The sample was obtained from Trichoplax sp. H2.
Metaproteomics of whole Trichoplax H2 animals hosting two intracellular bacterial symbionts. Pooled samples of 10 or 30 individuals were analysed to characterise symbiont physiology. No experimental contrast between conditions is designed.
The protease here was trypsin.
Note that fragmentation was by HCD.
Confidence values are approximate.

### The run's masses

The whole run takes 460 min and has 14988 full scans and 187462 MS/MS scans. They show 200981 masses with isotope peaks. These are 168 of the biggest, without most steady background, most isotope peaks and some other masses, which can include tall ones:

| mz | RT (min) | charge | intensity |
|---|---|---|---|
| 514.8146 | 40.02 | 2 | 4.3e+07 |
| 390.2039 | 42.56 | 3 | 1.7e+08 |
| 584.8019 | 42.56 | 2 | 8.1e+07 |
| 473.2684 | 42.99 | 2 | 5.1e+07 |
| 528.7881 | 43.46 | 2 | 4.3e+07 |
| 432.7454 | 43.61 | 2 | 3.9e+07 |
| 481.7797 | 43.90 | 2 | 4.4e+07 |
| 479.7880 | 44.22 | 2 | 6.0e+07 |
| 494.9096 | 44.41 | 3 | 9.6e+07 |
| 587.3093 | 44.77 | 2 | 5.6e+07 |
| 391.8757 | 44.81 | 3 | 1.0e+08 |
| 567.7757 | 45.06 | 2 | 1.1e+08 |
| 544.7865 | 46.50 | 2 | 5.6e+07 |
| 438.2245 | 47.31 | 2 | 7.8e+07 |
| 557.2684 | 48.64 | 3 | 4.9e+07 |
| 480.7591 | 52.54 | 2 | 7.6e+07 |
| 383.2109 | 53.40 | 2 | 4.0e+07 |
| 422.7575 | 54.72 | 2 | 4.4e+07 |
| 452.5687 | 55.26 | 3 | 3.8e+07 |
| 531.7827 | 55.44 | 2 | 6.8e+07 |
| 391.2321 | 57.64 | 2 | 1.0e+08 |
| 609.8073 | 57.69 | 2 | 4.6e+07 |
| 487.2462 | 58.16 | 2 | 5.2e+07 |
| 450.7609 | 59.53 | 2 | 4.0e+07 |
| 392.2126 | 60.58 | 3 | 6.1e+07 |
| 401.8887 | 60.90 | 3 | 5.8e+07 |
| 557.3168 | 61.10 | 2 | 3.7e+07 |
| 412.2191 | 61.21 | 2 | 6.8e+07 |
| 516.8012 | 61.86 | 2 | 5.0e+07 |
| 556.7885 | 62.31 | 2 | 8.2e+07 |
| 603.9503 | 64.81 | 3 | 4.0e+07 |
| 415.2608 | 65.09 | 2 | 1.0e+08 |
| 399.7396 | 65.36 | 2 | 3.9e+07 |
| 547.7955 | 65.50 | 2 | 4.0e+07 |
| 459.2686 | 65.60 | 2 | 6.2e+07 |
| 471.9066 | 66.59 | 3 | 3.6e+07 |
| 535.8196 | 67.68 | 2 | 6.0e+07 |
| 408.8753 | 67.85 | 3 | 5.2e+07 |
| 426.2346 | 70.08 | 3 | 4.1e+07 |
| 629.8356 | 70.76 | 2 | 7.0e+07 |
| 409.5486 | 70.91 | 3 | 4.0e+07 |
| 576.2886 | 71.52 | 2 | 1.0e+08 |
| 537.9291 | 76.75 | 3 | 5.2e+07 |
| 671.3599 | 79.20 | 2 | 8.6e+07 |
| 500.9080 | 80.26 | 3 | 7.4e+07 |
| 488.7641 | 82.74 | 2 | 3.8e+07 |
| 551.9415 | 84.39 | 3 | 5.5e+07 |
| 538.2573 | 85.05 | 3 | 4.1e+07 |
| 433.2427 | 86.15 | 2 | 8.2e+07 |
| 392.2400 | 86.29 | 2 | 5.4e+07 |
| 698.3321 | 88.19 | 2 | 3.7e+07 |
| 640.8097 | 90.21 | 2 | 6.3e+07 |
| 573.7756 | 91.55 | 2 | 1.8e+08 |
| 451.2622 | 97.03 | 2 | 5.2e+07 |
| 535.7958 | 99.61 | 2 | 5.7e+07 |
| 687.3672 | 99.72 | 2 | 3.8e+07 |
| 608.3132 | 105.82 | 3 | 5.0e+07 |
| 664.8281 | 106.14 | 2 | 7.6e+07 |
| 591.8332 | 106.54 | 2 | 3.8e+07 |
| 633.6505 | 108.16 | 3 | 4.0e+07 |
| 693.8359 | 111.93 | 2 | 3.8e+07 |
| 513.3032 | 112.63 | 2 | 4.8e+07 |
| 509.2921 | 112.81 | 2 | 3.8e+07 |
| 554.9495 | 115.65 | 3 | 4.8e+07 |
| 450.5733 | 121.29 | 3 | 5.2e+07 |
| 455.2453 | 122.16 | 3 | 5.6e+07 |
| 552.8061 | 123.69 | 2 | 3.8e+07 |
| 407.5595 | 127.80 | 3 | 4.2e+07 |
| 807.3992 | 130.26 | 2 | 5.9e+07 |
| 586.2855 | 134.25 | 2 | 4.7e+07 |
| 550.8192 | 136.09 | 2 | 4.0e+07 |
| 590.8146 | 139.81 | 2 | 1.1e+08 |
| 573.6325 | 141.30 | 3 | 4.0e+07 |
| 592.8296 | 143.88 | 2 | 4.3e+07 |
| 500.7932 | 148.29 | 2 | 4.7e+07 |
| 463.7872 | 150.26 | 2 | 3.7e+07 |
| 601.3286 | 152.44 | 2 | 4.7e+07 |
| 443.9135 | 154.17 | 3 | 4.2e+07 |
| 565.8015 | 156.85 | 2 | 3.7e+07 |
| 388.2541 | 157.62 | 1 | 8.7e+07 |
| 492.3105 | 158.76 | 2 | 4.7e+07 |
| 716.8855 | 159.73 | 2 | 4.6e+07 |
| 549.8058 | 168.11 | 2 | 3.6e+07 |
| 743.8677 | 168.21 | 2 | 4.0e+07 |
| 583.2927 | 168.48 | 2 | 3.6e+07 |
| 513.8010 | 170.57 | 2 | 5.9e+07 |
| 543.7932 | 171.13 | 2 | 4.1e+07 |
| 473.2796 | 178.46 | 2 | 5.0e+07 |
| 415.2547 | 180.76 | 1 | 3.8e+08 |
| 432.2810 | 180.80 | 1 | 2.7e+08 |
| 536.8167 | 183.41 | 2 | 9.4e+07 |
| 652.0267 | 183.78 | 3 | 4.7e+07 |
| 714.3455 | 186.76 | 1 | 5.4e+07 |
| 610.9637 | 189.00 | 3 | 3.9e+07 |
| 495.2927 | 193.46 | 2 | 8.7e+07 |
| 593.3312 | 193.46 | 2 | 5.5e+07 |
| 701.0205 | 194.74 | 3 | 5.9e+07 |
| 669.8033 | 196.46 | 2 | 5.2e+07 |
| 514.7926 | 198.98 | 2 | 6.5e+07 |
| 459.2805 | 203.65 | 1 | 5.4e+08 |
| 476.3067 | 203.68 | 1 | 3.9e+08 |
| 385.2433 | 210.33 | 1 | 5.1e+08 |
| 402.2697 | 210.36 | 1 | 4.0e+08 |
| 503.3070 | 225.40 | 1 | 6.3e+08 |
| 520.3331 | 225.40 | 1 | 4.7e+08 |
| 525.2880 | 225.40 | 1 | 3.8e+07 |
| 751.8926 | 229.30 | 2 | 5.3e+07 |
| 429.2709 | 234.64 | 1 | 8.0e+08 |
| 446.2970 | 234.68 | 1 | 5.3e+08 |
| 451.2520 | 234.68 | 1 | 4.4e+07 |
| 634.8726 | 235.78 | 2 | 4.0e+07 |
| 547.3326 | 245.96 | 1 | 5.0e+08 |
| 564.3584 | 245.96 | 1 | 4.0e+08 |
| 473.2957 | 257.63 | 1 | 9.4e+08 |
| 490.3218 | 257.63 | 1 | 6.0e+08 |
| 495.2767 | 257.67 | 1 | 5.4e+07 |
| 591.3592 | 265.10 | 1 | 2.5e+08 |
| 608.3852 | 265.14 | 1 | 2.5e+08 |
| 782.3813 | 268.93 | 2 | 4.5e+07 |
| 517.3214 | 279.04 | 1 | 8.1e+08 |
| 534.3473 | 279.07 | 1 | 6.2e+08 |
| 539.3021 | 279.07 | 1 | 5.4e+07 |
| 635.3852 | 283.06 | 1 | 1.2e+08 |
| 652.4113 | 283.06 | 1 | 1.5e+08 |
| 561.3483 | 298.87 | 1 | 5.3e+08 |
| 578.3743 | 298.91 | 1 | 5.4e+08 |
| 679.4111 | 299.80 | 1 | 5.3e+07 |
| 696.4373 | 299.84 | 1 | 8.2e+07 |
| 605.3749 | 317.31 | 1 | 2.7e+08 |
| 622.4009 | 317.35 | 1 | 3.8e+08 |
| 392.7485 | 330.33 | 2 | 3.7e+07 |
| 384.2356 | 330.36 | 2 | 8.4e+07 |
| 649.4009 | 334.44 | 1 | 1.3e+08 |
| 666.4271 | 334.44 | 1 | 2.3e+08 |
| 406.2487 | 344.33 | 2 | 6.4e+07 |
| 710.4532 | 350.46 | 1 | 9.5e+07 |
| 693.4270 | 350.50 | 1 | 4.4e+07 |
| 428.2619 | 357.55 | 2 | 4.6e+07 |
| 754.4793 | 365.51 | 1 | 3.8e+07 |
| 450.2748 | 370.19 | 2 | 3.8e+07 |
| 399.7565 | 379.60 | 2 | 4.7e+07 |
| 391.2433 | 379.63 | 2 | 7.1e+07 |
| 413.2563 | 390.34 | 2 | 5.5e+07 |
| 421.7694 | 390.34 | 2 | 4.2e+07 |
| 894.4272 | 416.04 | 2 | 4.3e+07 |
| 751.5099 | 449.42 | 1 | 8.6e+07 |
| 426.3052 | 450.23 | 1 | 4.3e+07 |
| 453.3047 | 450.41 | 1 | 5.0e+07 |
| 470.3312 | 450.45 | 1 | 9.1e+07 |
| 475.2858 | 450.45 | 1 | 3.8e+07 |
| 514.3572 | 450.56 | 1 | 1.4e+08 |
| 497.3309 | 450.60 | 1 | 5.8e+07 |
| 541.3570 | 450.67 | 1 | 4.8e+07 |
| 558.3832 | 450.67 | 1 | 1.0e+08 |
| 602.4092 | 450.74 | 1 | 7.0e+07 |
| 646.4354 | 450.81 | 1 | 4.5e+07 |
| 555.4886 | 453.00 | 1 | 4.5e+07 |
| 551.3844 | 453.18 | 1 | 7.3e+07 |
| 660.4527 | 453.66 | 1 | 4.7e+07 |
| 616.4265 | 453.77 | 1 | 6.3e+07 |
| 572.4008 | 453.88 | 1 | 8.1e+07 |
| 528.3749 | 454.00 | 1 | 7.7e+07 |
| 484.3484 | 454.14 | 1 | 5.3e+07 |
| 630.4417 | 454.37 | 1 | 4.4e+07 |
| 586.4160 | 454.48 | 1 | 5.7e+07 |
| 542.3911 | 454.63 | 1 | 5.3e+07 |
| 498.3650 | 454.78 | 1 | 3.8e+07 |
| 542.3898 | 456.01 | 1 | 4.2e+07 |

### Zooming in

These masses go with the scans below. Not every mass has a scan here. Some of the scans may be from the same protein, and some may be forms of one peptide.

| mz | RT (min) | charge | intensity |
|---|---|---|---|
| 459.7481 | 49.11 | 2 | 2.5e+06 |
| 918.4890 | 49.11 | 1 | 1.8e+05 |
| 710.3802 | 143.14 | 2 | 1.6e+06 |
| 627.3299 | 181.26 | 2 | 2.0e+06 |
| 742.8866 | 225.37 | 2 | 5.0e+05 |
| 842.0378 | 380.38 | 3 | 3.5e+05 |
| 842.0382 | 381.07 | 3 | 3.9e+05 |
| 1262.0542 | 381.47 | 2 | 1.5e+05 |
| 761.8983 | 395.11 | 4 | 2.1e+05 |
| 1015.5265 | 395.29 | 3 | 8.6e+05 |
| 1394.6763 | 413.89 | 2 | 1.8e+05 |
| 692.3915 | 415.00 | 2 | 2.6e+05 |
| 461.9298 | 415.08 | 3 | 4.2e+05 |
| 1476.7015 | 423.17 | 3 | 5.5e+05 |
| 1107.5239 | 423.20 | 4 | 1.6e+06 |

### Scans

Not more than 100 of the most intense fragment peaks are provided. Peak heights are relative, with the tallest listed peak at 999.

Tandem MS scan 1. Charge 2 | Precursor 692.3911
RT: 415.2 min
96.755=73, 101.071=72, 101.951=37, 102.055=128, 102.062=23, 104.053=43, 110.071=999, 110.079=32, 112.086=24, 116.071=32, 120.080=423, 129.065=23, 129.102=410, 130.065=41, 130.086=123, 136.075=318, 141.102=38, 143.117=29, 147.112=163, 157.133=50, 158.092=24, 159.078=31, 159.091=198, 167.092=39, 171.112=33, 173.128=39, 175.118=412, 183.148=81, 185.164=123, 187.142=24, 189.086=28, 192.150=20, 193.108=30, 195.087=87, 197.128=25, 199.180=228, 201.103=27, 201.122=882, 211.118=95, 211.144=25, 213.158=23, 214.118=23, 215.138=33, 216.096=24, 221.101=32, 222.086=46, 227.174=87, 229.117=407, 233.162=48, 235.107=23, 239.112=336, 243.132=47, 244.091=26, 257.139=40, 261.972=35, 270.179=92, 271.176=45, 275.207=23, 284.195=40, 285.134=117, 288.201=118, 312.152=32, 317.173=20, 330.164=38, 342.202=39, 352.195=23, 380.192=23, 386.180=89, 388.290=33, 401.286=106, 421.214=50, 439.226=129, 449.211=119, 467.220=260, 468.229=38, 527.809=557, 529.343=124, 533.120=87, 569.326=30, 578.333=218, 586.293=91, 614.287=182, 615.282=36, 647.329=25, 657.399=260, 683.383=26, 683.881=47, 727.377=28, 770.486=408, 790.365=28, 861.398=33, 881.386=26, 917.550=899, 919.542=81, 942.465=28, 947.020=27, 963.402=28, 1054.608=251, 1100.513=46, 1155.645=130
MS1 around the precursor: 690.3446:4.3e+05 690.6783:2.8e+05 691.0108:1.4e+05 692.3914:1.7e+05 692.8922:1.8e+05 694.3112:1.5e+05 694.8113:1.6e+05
First choice: DITHFIQQILR 99%
From: Actin-related protein 3 (TRIADDRAFT_22766, B3RR76, Trichoplax adhaerens)
Assigned peaks:
y1: 175.118
y2: 288.201
y3: 401.286
y4: 529.343
y5: 657.399
y6: 770.486
y7: 917.550
y8: 1054.608
y8(2+): 527.809
y9: 1155.645
y9(2+): 578.333
b2: 229.117
b3: 330.164
b4: 467.220
b5: 614.287
b6: 727.377
y1-NH3: 158.092
y2-NH3: 271.176
y9-H2O(2+): 569.326
b3-H2O: 312.152
b4-H2O: 449.211
a2: 201.122
a4: 439.226
a5: 586.293
parent-H2O(2+): 683.383
parent-NH3(2+): 683.881
internal IT-CO: 187.142
internal IT-H2O: 197.128
internal IL-CO: 199.180
internal TH-CO: 211.118
internal IT: 215.138
internal TH-H2O: 221.101
internal IL: 227.174
internal TH: 239.112
internal HF-CO: 257.139
internal HF: 285.134
internal ITH: 352.195
internal THF: 386.180
Q immonium: 101.071
H immonium: 110.071
R-NH3 immonium: 112.086
F immonium: 120.080

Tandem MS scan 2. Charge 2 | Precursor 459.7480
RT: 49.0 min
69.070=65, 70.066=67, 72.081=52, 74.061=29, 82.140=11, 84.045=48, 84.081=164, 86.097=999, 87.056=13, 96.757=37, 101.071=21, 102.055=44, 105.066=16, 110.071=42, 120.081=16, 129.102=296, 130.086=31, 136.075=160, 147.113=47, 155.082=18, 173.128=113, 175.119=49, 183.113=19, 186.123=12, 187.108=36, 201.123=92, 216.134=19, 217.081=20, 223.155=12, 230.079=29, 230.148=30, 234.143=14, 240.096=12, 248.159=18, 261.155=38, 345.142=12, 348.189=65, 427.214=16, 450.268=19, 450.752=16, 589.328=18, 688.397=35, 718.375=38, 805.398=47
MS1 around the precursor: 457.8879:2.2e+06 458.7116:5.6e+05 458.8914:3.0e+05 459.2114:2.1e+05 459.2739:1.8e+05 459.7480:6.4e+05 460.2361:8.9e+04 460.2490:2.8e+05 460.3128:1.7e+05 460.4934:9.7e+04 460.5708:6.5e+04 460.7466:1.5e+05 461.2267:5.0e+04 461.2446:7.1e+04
First choice: ISEQLSGGK 99%
From: Actin-related protein 3 (TRIADDRAFT_22766, B3RR76, Trichoplax adhaerens)
Assigned peaks:
y1: 147.113
y3: 261.155
y4: 348.189
y6: 589.328
y7: 718.375
y8: 805.398
b2: 201.123
y1-H2O: 129.102
y1-NH3: 130.086
y2-H2O: 186.123
y2-NH3: 187.108
b2-H2O: 183.113
a2: 173.128
internal SE: 217.081
internal SEQ: 345.142
E-H2O immonium: 84.045
K-NH3 immonium: 84.081
L/I immonium: 86.097
Q immonium: 101.071
E immonium: 102.055

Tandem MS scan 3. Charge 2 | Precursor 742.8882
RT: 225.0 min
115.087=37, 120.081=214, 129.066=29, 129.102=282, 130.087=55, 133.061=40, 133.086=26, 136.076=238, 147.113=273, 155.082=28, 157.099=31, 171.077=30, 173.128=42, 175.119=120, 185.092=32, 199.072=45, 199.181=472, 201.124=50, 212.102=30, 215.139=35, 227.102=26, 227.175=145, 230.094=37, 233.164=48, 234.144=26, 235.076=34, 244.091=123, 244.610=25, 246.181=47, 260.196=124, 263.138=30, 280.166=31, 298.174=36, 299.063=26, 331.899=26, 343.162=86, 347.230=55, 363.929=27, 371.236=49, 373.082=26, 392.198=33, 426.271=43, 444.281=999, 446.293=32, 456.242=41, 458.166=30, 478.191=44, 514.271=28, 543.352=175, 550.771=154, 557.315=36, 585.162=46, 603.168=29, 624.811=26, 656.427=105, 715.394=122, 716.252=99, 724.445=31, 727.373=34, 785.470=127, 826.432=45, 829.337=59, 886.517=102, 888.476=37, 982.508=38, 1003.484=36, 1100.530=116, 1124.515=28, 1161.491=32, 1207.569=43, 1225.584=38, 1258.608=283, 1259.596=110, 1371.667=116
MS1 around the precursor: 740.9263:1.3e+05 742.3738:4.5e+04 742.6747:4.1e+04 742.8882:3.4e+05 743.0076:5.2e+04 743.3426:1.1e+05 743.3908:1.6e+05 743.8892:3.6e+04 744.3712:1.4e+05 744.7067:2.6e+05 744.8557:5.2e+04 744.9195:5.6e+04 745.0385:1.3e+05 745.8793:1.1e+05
First choice: no confident match

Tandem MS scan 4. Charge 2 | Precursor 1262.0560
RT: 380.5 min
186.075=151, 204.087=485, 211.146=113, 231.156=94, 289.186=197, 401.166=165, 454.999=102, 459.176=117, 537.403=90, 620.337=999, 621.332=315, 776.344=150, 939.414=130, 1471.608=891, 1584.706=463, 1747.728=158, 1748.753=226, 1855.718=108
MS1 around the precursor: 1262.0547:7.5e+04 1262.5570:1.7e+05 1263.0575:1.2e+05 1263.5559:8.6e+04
First choice: GIDDLDFYIGDDC[Carbamidomethyl]FEQPAYAAK 90%
From: Actin-related protein 3 (TRIADDRAFT_22766, B3RR76, Trichoplax adhaerens)
Assigned peaks:
y3: 289.186
y6: 620.337
y13: 1471.608
y14: 1584.706
b4: 401.166
b7: 776.344
b8: 939.414

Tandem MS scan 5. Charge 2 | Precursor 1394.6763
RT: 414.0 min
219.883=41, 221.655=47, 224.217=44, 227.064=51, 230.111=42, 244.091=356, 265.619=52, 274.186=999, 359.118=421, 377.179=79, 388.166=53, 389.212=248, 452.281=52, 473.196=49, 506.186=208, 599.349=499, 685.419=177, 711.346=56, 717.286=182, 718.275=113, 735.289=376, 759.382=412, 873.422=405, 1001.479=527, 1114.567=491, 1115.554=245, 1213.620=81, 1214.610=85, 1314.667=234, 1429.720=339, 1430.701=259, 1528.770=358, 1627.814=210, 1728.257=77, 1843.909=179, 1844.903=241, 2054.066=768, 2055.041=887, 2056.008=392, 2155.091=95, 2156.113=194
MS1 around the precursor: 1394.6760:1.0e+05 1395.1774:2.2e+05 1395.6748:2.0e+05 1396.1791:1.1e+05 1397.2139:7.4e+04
First choice: NEDFQTPISEVVDTVIQNC[Carbamidomethyl]PIDVR 99%
From: Actin-related protein 3 (TRIADDRAFT_22766, B3RR76, Trichoplax adhaerens)
Assigned peaks:
y2: 274.186
y3: 389.212
y5: 599.349
y6: 759.382
y7: 873.422
y8: 1001.479
y9: 1114.567
y10: 1213.620
y11: 1314.667
y13: 1528.770
y16: 1843.909
y18: 2054.066
y19: 2155.091
b2: 244.091
b3: 359.118
b4: 506.186
b6: 735.289
b2-NH3: 227.064
b6-H2O: 717.286
internal QT: 230.111
internal FQT: 377.179
y16 M+1: 1844.903
y19 M+1: 2156.113

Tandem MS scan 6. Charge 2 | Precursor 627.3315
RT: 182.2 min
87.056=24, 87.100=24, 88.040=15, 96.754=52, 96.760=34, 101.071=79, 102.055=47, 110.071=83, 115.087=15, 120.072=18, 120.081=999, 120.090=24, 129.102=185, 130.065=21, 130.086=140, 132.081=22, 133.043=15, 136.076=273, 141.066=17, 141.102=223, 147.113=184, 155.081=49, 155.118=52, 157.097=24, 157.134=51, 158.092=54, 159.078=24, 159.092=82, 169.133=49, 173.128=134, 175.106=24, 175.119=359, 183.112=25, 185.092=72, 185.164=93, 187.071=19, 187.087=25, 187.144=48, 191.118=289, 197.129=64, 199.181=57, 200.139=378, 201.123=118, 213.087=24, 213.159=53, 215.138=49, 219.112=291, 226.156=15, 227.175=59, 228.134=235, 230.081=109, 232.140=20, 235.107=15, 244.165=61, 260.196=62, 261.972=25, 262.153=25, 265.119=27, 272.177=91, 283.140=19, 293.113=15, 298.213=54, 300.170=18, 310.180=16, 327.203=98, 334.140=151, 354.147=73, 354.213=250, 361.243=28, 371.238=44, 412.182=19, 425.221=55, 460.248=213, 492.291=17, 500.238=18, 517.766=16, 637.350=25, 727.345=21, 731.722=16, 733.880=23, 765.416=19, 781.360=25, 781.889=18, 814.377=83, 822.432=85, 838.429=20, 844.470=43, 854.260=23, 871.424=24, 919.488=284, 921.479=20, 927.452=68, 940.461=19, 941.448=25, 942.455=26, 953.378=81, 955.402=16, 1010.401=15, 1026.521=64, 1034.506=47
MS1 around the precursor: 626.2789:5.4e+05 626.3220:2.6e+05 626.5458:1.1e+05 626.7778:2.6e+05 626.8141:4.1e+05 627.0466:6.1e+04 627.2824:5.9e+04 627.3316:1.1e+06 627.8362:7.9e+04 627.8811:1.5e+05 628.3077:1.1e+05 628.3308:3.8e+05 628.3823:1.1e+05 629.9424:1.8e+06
First choice: NIVLSGGSTMFK 99%
From: Actin-related protein 3 (TRIADDRAFT_22766, B3RR76, Trichoplax adhaerens)
Assigned peaks:
y1: 147.113
y3: 425.221
y7: 727.345
y8: 814.377
y9: 927.452
y10: 1026.521
b2: 228.134
b3: 327.203
y1-H2O: 129.102
y1-NH3: 130.086
b3-NH3: 310.180
a1: 87.056
a2: 200.139
F immonium: 120.081

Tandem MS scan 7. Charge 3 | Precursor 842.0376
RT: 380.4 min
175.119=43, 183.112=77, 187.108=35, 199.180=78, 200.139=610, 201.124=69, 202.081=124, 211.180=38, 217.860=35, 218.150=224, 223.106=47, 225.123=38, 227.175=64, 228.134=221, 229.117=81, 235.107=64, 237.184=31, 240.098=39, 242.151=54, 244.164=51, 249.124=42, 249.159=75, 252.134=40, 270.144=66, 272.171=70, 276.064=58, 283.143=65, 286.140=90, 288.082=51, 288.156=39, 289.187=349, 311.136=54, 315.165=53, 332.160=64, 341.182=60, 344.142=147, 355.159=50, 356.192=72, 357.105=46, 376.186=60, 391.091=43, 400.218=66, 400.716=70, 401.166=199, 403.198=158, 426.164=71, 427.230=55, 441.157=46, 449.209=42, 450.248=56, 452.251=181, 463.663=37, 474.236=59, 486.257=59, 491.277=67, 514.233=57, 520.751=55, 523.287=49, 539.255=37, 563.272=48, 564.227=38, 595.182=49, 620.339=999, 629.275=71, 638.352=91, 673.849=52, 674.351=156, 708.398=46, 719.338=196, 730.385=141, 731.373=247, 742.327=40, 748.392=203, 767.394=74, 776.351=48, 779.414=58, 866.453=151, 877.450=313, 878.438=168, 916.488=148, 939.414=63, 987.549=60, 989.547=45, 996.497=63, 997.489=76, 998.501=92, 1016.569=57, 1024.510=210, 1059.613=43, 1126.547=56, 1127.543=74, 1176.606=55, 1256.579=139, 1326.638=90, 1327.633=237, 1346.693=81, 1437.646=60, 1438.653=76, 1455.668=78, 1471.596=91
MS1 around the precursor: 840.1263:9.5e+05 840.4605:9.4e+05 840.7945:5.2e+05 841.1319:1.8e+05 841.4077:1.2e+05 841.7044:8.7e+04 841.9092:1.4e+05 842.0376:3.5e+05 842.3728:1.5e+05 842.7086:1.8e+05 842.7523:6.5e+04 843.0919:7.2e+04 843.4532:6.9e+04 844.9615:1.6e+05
First choice: GIDDLDFYIGDDC[Carbamidomethyl]FEQPAYAAK picked at isotope +1 99%
From: Actin-related protein 3 (TRIADDRAFT_22766, B3RR76, Trichoplax adhaerens)
Assigned peaks:
y2: 218.150
y3: 289.187
y4: 452.251
y5: 523.287
y6: 620.339
y7: 748.392
y8: 877.450
y9: 1024.510
y13: 1471.596
b3: 286.140
b4: 401.166
b6: 629.275
b7: 776.351
b8: 939.414
y2-H2O: 200.139
y2-NH3: 201.124
y7-NH3: 731.373
internal GDD: 288.082
internal PAY: 332.160
internal IDD: 344.142
internal EQP: 355.159
internal LDF: 376.186
internal DDC[Carbamidomethyl]: 391.091
internal PAYA: 403.198
internal DFY: 426.164
internal PAYAA: 474.236

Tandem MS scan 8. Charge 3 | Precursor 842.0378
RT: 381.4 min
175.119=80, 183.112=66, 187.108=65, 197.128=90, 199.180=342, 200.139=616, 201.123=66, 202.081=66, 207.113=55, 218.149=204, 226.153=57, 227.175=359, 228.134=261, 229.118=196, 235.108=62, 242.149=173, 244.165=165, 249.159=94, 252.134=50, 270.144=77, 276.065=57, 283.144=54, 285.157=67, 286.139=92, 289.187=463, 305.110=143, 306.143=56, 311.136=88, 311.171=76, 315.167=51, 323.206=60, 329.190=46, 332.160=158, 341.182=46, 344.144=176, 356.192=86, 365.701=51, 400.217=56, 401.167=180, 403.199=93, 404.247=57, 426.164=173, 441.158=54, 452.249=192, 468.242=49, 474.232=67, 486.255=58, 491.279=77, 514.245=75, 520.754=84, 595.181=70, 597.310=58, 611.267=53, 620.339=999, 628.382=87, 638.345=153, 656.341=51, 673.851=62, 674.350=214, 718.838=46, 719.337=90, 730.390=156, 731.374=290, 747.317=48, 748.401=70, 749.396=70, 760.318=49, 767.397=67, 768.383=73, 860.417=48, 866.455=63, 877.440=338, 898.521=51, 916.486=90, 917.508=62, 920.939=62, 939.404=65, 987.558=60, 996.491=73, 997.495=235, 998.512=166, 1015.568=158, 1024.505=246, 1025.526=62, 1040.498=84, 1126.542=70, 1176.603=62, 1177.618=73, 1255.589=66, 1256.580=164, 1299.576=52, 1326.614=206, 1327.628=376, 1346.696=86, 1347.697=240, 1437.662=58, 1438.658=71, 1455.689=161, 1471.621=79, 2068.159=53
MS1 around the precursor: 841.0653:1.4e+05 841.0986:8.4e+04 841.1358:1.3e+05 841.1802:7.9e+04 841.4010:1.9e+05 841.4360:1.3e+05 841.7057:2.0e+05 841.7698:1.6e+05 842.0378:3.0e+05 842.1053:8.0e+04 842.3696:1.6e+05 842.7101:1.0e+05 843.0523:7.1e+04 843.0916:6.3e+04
First choice: GIDDLDFYIGDDC[Carbamidomethyl]FEQPAYAAK picked at isotope +1 99%
From: Actin-related protein 3 (TRIADDRAFT_22766, B3RR76, Trichoplax adhaerens)
Assigned peaks:
y2: 218.149
y3: 289.187
y4: 452.249
y6: 620.339
y7: 748.401
y8: 877.440
y9: 1024.505
y11: 1299.576
y13: 1471.621
b3: 286.139
b4: 401.167
b5: 514.245
b8: 939.404
y2-H2O: 200.139
y2-NH3: 201.123
y7-NH3: 731.374
y8-NH3: 860.417
b6-H2O: 611.267
a5: 486.255
internal AYA: 306.143
internal PAY: 332.160
internal IDD: 344.144
internal PAYA: 403.199
internal DFY: 426.164
internal PAYAA: 474.232

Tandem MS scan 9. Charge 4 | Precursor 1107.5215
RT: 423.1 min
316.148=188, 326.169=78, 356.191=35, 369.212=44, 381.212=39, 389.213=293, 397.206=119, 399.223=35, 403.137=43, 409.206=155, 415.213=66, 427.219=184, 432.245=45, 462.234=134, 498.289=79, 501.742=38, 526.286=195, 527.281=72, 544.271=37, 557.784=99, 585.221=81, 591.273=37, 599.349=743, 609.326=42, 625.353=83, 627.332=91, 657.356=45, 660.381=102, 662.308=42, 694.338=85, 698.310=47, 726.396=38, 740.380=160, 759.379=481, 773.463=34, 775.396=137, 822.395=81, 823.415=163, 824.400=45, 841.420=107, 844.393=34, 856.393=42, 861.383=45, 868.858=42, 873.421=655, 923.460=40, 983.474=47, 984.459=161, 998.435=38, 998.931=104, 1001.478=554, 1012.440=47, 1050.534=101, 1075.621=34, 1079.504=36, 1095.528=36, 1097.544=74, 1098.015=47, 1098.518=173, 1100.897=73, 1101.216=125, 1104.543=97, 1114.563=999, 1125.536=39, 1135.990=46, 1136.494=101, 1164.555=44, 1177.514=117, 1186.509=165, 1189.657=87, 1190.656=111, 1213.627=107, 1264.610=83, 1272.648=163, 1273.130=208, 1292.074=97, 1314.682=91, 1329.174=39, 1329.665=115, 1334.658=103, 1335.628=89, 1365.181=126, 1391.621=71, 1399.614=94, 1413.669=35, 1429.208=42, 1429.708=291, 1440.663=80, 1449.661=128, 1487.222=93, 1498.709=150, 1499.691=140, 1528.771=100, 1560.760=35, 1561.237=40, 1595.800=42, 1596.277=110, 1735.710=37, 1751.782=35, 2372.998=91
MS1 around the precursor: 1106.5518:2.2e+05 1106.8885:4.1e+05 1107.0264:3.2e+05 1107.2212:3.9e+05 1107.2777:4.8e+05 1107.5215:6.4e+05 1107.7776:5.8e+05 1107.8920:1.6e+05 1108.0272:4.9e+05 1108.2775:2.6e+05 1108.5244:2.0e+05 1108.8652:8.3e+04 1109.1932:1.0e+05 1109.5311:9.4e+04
First choice: FLGPEIYFHPEFC[Carbamidomethyl]NEDFQTPISEVVDTVIQNC[Carbamidomethyl]PIDVR picked at isotope +2 55%; or FLGPEIYFHPEFC[Carbamidomethyl]N[Deamidated]EDFQTPISEVVDTVIQNC[Carbamidomethyl]PIDVR picked at isotope +1 30%; or FLGPEIYFHPEFC[Carbamidomethyl]NEDFQ[Deamidated]TPISEVVDTVIQNC[Carbamidomethyl]PIDVR picked at isotope +1 5%
From: Actin-related protein 3 (TRIADDRAFT_22766, B3RR76, Trichoplax adhaerens)
Assigned peaks, taking the likeliest candidate:
y3: 389.213
y5: 599.349
y6: 759.379
y7: 873.421
y8: 1001.478
y9: 1114.563
y9(2+): 557.784
y10: 1213.627
y11: 1314.682
y12: 1429.708
y13: 1528.771
y22(2+): 1273.130
b5: 544.271
b6: 657.356
b9: 1104.543
b14: 1751.782
b16(2+): 998.435
b18(2+): 1135.990
b19(2+): 1186.509
b23(2+): 1399.614
y7-NH3: 856.393
y8-H2O: 983.474
y8-NH3: 984.459
y9-NH3: 1097.544
y22-NH3(2+): 1264.610
b19-H2O(2+): 1177.514
internal SEV: 316.148
internal PID: 326.169
internal IQN: 356.191
internal LGPE: 397.206
internal TPIS: 399.223
internal QNC[Carbamidomethyl]: 403.137
internal PISE: 427.219
internal PISEV: 526.286
internal PISEVV: 625.353
b16(2+) M+1: 998.931
b18(2+) M+1: 1136.494

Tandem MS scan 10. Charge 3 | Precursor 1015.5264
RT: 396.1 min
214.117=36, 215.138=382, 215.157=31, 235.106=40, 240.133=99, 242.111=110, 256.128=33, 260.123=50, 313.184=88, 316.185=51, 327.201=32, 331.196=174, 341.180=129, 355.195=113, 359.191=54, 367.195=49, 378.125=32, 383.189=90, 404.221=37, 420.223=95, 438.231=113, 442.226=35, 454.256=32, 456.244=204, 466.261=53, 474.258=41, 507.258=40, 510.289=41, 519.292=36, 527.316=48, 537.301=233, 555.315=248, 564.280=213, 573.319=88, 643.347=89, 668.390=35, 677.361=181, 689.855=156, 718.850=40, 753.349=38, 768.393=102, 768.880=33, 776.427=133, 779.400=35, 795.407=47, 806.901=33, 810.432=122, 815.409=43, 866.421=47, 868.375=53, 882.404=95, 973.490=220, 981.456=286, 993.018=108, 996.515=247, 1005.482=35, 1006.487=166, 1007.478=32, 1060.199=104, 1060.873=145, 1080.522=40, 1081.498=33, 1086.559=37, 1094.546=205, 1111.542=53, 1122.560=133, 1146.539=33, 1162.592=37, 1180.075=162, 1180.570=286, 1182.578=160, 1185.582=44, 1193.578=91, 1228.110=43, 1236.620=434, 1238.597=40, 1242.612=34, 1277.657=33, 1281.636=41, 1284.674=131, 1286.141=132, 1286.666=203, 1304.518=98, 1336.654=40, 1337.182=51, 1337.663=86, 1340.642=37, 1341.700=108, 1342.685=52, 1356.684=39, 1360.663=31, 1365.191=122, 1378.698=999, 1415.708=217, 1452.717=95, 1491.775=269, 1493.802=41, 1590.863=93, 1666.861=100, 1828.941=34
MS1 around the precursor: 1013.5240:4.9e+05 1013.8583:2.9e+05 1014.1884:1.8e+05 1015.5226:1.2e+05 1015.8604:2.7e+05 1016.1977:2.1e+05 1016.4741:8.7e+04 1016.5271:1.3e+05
First choice: TLTGTVIDSGDGVTHVIPVADGYVIGSC[Carbamidomethyl]IK 99%
From: Actin-related protein 3 (TRIADDRAFT_22766, B3RR76, Trichoplax adhaerens)
Assigned peaks:
y3: 420.223
y4: 507.258
y5: 564.280
y6: 677.361
y7: 776.427
y9: 996.515
y10: 1111.542
y11: 1182.578
y12: 1281.636
y13: 1378.698
y13(2+): 689.855
y14: 1491.775
y15: 1590.863
y17: 1828.941
y19(2+): 993.018
y22(2+): 1122.560
y23(2+): 1180.075
y24(2+): 1236.620
y25(2+): 1286.141
y26(2+): 1336.654
y27(2+): 1365.191
y28(2+): 1415.708
b2: 215.138
b3: 316.185
b5: 474.258
b6: 573.319
b17: 1666.861
y13-H2O: 1360.663
y24-NH3(2+): 1228.110
y25-NH3(2+): 1277.657
y27-NH3(2+): 1356.684
b4-H2O: 355.195
b5-H2O: 456.244
b6-H2O: 555.315
b7-H2O: 668.390
b15-H2O(2+): 718.850
b16-H2O(2+): 768.393
internal TGT-H2O: 242.111
internal TGT: 260.123
internal TGTV: 359.191
internal PVAD: 383.189
y23(2+) M+1: 1180.570

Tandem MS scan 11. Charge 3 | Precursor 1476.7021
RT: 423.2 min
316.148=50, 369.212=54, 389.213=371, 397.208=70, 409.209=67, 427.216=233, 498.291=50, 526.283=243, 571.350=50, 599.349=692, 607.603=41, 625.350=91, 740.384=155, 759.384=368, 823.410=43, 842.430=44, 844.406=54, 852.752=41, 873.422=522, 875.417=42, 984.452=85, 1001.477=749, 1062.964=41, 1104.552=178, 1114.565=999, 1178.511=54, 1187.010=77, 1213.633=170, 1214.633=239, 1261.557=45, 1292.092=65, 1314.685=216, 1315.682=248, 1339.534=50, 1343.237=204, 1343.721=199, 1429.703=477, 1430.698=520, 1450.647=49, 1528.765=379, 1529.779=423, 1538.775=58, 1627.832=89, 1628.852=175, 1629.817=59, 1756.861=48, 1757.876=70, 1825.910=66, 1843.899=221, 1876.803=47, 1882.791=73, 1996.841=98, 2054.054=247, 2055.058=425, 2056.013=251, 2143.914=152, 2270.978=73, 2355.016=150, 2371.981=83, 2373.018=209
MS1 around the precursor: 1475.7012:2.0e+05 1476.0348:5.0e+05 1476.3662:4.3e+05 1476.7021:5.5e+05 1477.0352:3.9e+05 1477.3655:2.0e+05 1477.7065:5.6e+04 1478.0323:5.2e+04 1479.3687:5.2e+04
First choice: FLGPEIYFHPEFC[Carbamidomethyl]N[Deamidated]EDFQTPISEVVDTVIQNC[Carbamidomethyl]PIDVR picked at isotope +2 65%; or FLGPEIYFHPEFC[Carbamidomethyl]NEDFQTPISEVVDTVIQNC[Carbamidomethyl]PIDVR picked at isotope +3 20%
From: Actin-related protein 3 (TRIADDRAFT_22766, B3RR76, Trichoplax adhaerens)
Assigned peaks, taking the likeliest candidate:
y3: 389.213
y5: 599.349
y6: 759.384
y7: 873.422
y8: 1001.477
y9: 1114.565
y10: 1213.633
y11: 1314.685
y12: 1429.703
y13: 1528.765
y14: 1627.832
y15: 1756.861
y16: 1843.899
y18: 2054.054
b9: 1104.552
b16: 1996.841
b17: 2143.914
b19: 2373.018
b19(2+): 1187.010
b21(2+): 1292.092
y8-NH3: 984.452
y16-H2O: 1825.910
b19-H2O: 2355.016
b19-NH3(2+): 1178.511
internal SEV: 316.148
internal LGPE: 397.208
internal PISE: 427.216
internal PISEV: 526.283
internal PISEVV: 625.350
y10 M+1: 1214.633
y11 M+1: 1315.682
y12 M+1: 1430.698
y13 M+1: 1529.779
y15 M+1: 1757.876
y18 M+1: 2055.058

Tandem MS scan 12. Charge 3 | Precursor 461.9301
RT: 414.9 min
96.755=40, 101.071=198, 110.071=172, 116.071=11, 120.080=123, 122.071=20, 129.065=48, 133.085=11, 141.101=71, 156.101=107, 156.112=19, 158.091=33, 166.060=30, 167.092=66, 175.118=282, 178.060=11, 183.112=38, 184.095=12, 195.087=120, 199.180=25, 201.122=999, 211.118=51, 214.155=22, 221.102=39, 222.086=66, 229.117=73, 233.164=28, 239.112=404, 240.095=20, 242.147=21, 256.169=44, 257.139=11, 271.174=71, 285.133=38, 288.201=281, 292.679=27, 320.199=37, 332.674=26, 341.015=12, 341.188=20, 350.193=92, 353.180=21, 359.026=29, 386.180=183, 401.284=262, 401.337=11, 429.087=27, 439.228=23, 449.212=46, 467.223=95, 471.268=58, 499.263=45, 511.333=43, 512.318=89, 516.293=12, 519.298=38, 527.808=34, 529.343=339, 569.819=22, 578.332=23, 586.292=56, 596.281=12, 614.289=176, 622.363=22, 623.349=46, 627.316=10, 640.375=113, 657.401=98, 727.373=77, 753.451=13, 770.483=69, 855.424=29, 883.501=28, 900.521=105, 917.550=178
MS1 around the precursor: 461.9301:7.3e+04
The same neutral mass as scan 1, in a different charge state and at about the same time. The peaks in common include that scan's y2, y3, y4, y5, y6, y7, y8(2+) and y9(2+).
First choice: DITHFIQQILR 99%
From: Actin-related protein 3 (TRIADDRAFT_22766, B3RR76, Trichoplax adhaerens)
Assigned peaks:
y1: 175.118
y2: 288.201
y3: 401.284
y4: 529.343
y5: 657.401
y6: 770.483
y7: 917.550
y8(2+): 527.808
y9(2+): 578.332
b2: 229.117
b4: 467.223
b5: 614.289
b6: 727.373
b7: 855.424
y1-NH3: 158.091
y2-NH3: 271.174
y4-H2O: 511.333
y4-NH3: 512.318
y5-NH3: 640.375
y6-NH3: 753.451
y7-NH3: 900.521
y8-NH3(2+): 519.298
y9-NH3(2+): 569.819
b4-H2O: 449.212
b5-H2O: 596.281
a2: 201.122
a4: 439.228
a5: 586.292
internal TH-CO: 211.118
internal IQ-CO: 214.155
internal TH-H2O: 221.102
internal TH: 239.112
internal IQ: 242.147
internal HF-CO: 257.139
internal HF: 285.133
internal THF: 386.180
internal ITHF: 499.263
Q immonium: 101.071
H immonium: 110.071
F immonium: 120.080

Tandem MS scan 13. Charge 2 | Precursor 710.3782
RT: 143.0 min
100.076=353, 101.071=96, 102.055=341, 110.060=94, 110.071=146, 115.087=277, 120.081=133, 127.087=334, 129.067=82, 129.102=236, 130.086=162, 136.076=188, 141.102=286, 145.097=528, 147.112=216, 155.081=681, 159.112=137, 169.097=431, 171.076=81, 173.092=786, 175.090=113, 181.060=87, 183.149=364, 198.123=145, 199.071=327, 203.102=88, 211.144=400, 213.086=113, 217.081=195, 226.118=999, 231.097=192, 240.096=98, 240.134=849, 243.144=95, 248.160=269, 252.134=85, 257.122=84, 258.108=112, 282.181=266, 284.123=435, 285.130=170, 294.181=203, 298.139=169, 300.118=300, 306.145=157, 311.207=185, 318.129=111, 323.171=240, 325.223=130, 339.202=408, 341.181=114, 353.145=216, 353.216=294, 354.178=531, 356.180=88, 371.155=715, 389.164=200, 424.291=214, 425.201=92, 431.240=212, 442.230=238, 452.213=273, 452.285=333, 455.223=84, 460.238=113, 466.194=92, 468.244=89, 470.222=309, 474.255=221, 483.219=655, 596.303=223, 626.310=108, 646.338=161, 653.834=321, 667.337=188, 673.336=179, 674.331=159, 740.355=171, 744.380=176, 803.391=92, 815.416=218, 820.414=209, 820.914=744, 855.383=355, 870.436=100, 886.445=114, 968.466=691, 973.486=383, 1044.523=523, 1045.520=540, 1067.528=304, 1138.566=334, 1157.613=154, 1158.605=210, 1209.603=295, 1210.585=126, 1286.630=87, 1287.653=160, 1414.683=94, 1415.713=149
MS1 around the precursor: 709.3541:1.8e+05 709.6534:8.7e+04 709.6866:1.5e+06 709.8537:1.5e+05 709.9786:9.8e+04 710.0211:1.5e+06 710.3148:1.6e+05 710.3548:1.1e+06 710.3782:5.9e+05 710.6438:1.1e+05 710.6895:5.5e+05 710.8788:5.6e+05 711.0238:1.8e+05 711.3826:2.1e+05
First choice: LPAAVIDNGTGYTK 99%
From: Actin-related protein 3 (TRIADDRAFT_22766, B3RR76, Trichoplax adhaerens)
Assigned peaks:
y1: 147.112
y2: 248.160
y4: 468.244
y6: 626.310
y7: 740.355
y8: 855.383
y9: 968.466
y10: 1067.528
y11: 1138.566
y12: 1209.603
y13(2+): 653.834
b2: 211.144
b3: 282.181
b4: 353.216
b5: 452.285
y1-H2O: 129.102
y1-NH3: 130.086
y12-H2O(2+): 596.303
a2: 183.149
a4: 325.223
a5: 424.291
internal PAA: 240.134
internal PAAV: 339.202
internal VIDN: 442.230
Y immonium: 136.076
Likely also present: ATESVPQQEIASAAANQHFK/3 at m/z 709.69, with b2 173.092, y2 294.181, b4 389.164, y3 431.240, y5 673.336, y6 744.380, y7 815.416, y8 886.445, y9 973.486, y10 1044.523

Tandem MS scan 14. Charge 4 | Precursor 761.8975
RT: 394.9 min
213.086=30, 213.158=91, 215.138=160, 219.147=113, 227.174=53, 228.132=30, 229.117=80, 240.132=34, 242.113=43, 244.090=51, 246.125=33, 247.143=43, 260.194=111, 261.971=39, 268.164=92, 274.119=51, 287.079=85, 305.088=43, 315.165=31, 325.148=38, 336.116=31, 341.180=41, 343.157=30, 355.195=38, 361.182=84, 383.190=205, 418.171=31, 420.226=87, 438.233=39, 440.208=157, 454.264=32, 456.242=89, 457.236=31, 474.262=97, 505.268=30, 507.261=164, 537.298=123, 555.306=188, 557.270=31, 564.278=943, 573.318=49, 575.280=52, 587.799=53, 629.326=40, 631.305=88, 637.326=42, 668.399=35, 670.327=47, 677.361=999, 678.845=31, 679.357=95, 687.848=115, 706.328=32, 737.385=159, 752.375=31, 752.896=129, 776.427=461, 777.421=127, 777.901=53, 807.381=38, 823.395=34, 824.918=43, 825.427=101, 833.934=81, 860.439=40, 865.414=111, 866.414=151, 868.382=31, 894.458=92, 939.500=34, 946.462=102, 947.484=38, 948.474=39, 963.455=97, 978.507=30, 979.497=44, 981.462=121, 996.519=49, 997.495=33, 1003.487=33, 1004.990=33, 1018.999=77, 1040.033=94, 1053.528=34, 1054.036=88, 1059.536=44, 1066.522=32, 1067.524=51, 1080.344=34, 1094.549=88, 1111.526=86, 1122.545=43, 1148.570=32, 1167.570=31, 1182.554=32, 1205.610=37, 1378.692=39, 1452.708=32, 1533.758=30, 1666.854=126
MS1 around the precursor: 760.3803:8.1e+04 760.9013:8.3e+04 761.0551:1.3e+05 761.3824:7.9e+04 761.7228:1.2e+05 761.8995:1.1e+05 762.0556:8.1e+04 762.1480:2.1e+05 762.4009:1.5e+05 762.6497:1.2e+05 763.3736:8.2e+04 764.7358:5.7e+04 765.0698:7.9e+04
The same neutral mass as scan 10, at another charge. The peaks in common include that scan's y5, y6, y7, y9, y10, y11, y13 and y22(2+).
First choice: TLTGTVIDSGDGVTHVIPVADGYVIGSC[Carbamidomethyl]IK 90%
From: Actin-related protein 3 (TRIADDRAFT_22766, B3RR76, Trichoplax adhaerens)
Assigned peaks:
y2: 260.194
y3: 420.226
y4: 507.261
y5: 564.278
y6: 677.361
y7: 776.427
y8: 939.500
y9: 996.519
y10: 1111.526
y11: 1182.554
y13: 1378.692
y22(2+): 1122.545
b2: 215.138
b5: 474.262
b6: 573.318
b17: 1666.854
b17(2+): 833.934
b22(2+): 1053.528
y9-H2O: 978.507
y9-NH3: 979.497
y14-H2O(2+): 737.385
b4-H2O: 355.195
b5-H2O: 456.242
b6-H2O: 555.306
b7-H2O: 668.399
b17-H2O(2+): 824.918
internal VI: 213.158
internal ID: 229.117
internal ADG: 244.090
internal C[Carbamidomethyl]I-CO: 246.125
internal PVA: 268.164
internal C[Carbamidomethyl]I: 274.119
internal GSC[Carbamidomethyl]-H2O: 287.079
internal GSC[Carbamidomethyl]: 305.088
internal DGY: 336.116
internal VADG: 343.157
internal PVAD: 383.190
internal IGSC[Carbamidomethyl]: 418.171
internal PVADG: 440.208

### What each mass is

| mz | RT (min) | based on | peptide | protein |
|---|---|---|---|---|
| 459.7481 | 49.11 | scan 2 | ISEQLSGGK | Actin-related protein 3 (B3RR76) |
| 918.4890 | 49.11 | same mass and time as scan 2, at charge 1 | ISEQLSGGK | Actin-related protein 3 (B3RR76) |
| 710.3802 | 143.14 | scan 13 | LPAAVIDNGTGYTK | Actin-related protein 3 (B3RR76) |
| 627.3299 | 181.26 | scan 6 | NIVLSGGSTMFK | Actin-related protein 3 (B3RR76) |
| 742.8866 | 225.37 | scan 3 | not assigned | - |
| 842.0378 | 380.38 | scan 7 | GIDDLDFYIGDDC[Carbamidomethyl]FEQPAYAAK picked at isotope +1 | Actin-related protein 3 (B3RR76) |
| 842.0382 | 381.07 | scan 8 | GIDDLDFYIGDDC[Carbamidomethyl]FEQPAYAAK picked at isotope +1 | Actin-related protein 3 (B3RR76) |
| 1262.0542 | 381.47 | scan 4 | GIDDLDFYIGDDC[Carbamidomethyl]FEQPAYAAK | Actin-related protein 3 (B3RR76) |
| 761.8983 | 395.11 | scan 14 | TLTGTVIDSGDGVTHVIPVADGYVIGSC[Carbamidomethyl]IK | Actin-related protein 3 (B3RR76) |
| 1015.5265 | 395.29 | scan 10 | TLTGTVIDSGDGVTHVIPVADGYVIGSC[Carbamidomethyl]IK | Actin-related protein 3 (B3RR76) |
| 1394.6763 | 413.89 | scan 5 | NEDFQTPISEVVDTVIQNC[Carbamidomethyl]PIDVR | Actin-related protein 3 (B3RR76) |
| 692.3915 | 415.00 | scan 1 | DITHFIQQILR | Actin-related protein 3 (B3RR76) |
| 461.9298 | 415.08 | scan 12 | DITHFIQQILR | Actin-related protein 3 (B3RR76) |
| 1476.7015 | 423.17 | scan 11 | FLGPEIYFHPEFC[Carbamidomethyl]N[Deamidated]EDFQTPISEVVDTVIQNC[Carbamidomethyl]PIDVR picked at isotope +2 (uncertain) | Actin-related protein 3 (B3RR76) |
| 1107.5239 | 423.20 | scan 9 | FLGPEIYFHPEFC[Carbamidomethyl]NEDFQTPISEVVDTVIQNC[Carbamidomethyl]PIDVR picked at isotope +2 (uncertain) | Actin-related protein 3 (B3RR76) |

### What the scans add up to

- Scans 1, 2, 4, 5, 6, 7, 8, 9, 10, 11, 12, 13 and 14: 8 peptides of Actin-related protein 3 (TRIADDRAFT_22766, B3RR76, Trichoplax adhaerens). These scans cover residues 5-18, 50-71, 158-187, 195-205, 272-308, 314-325 and 345-353 of its 414 residues.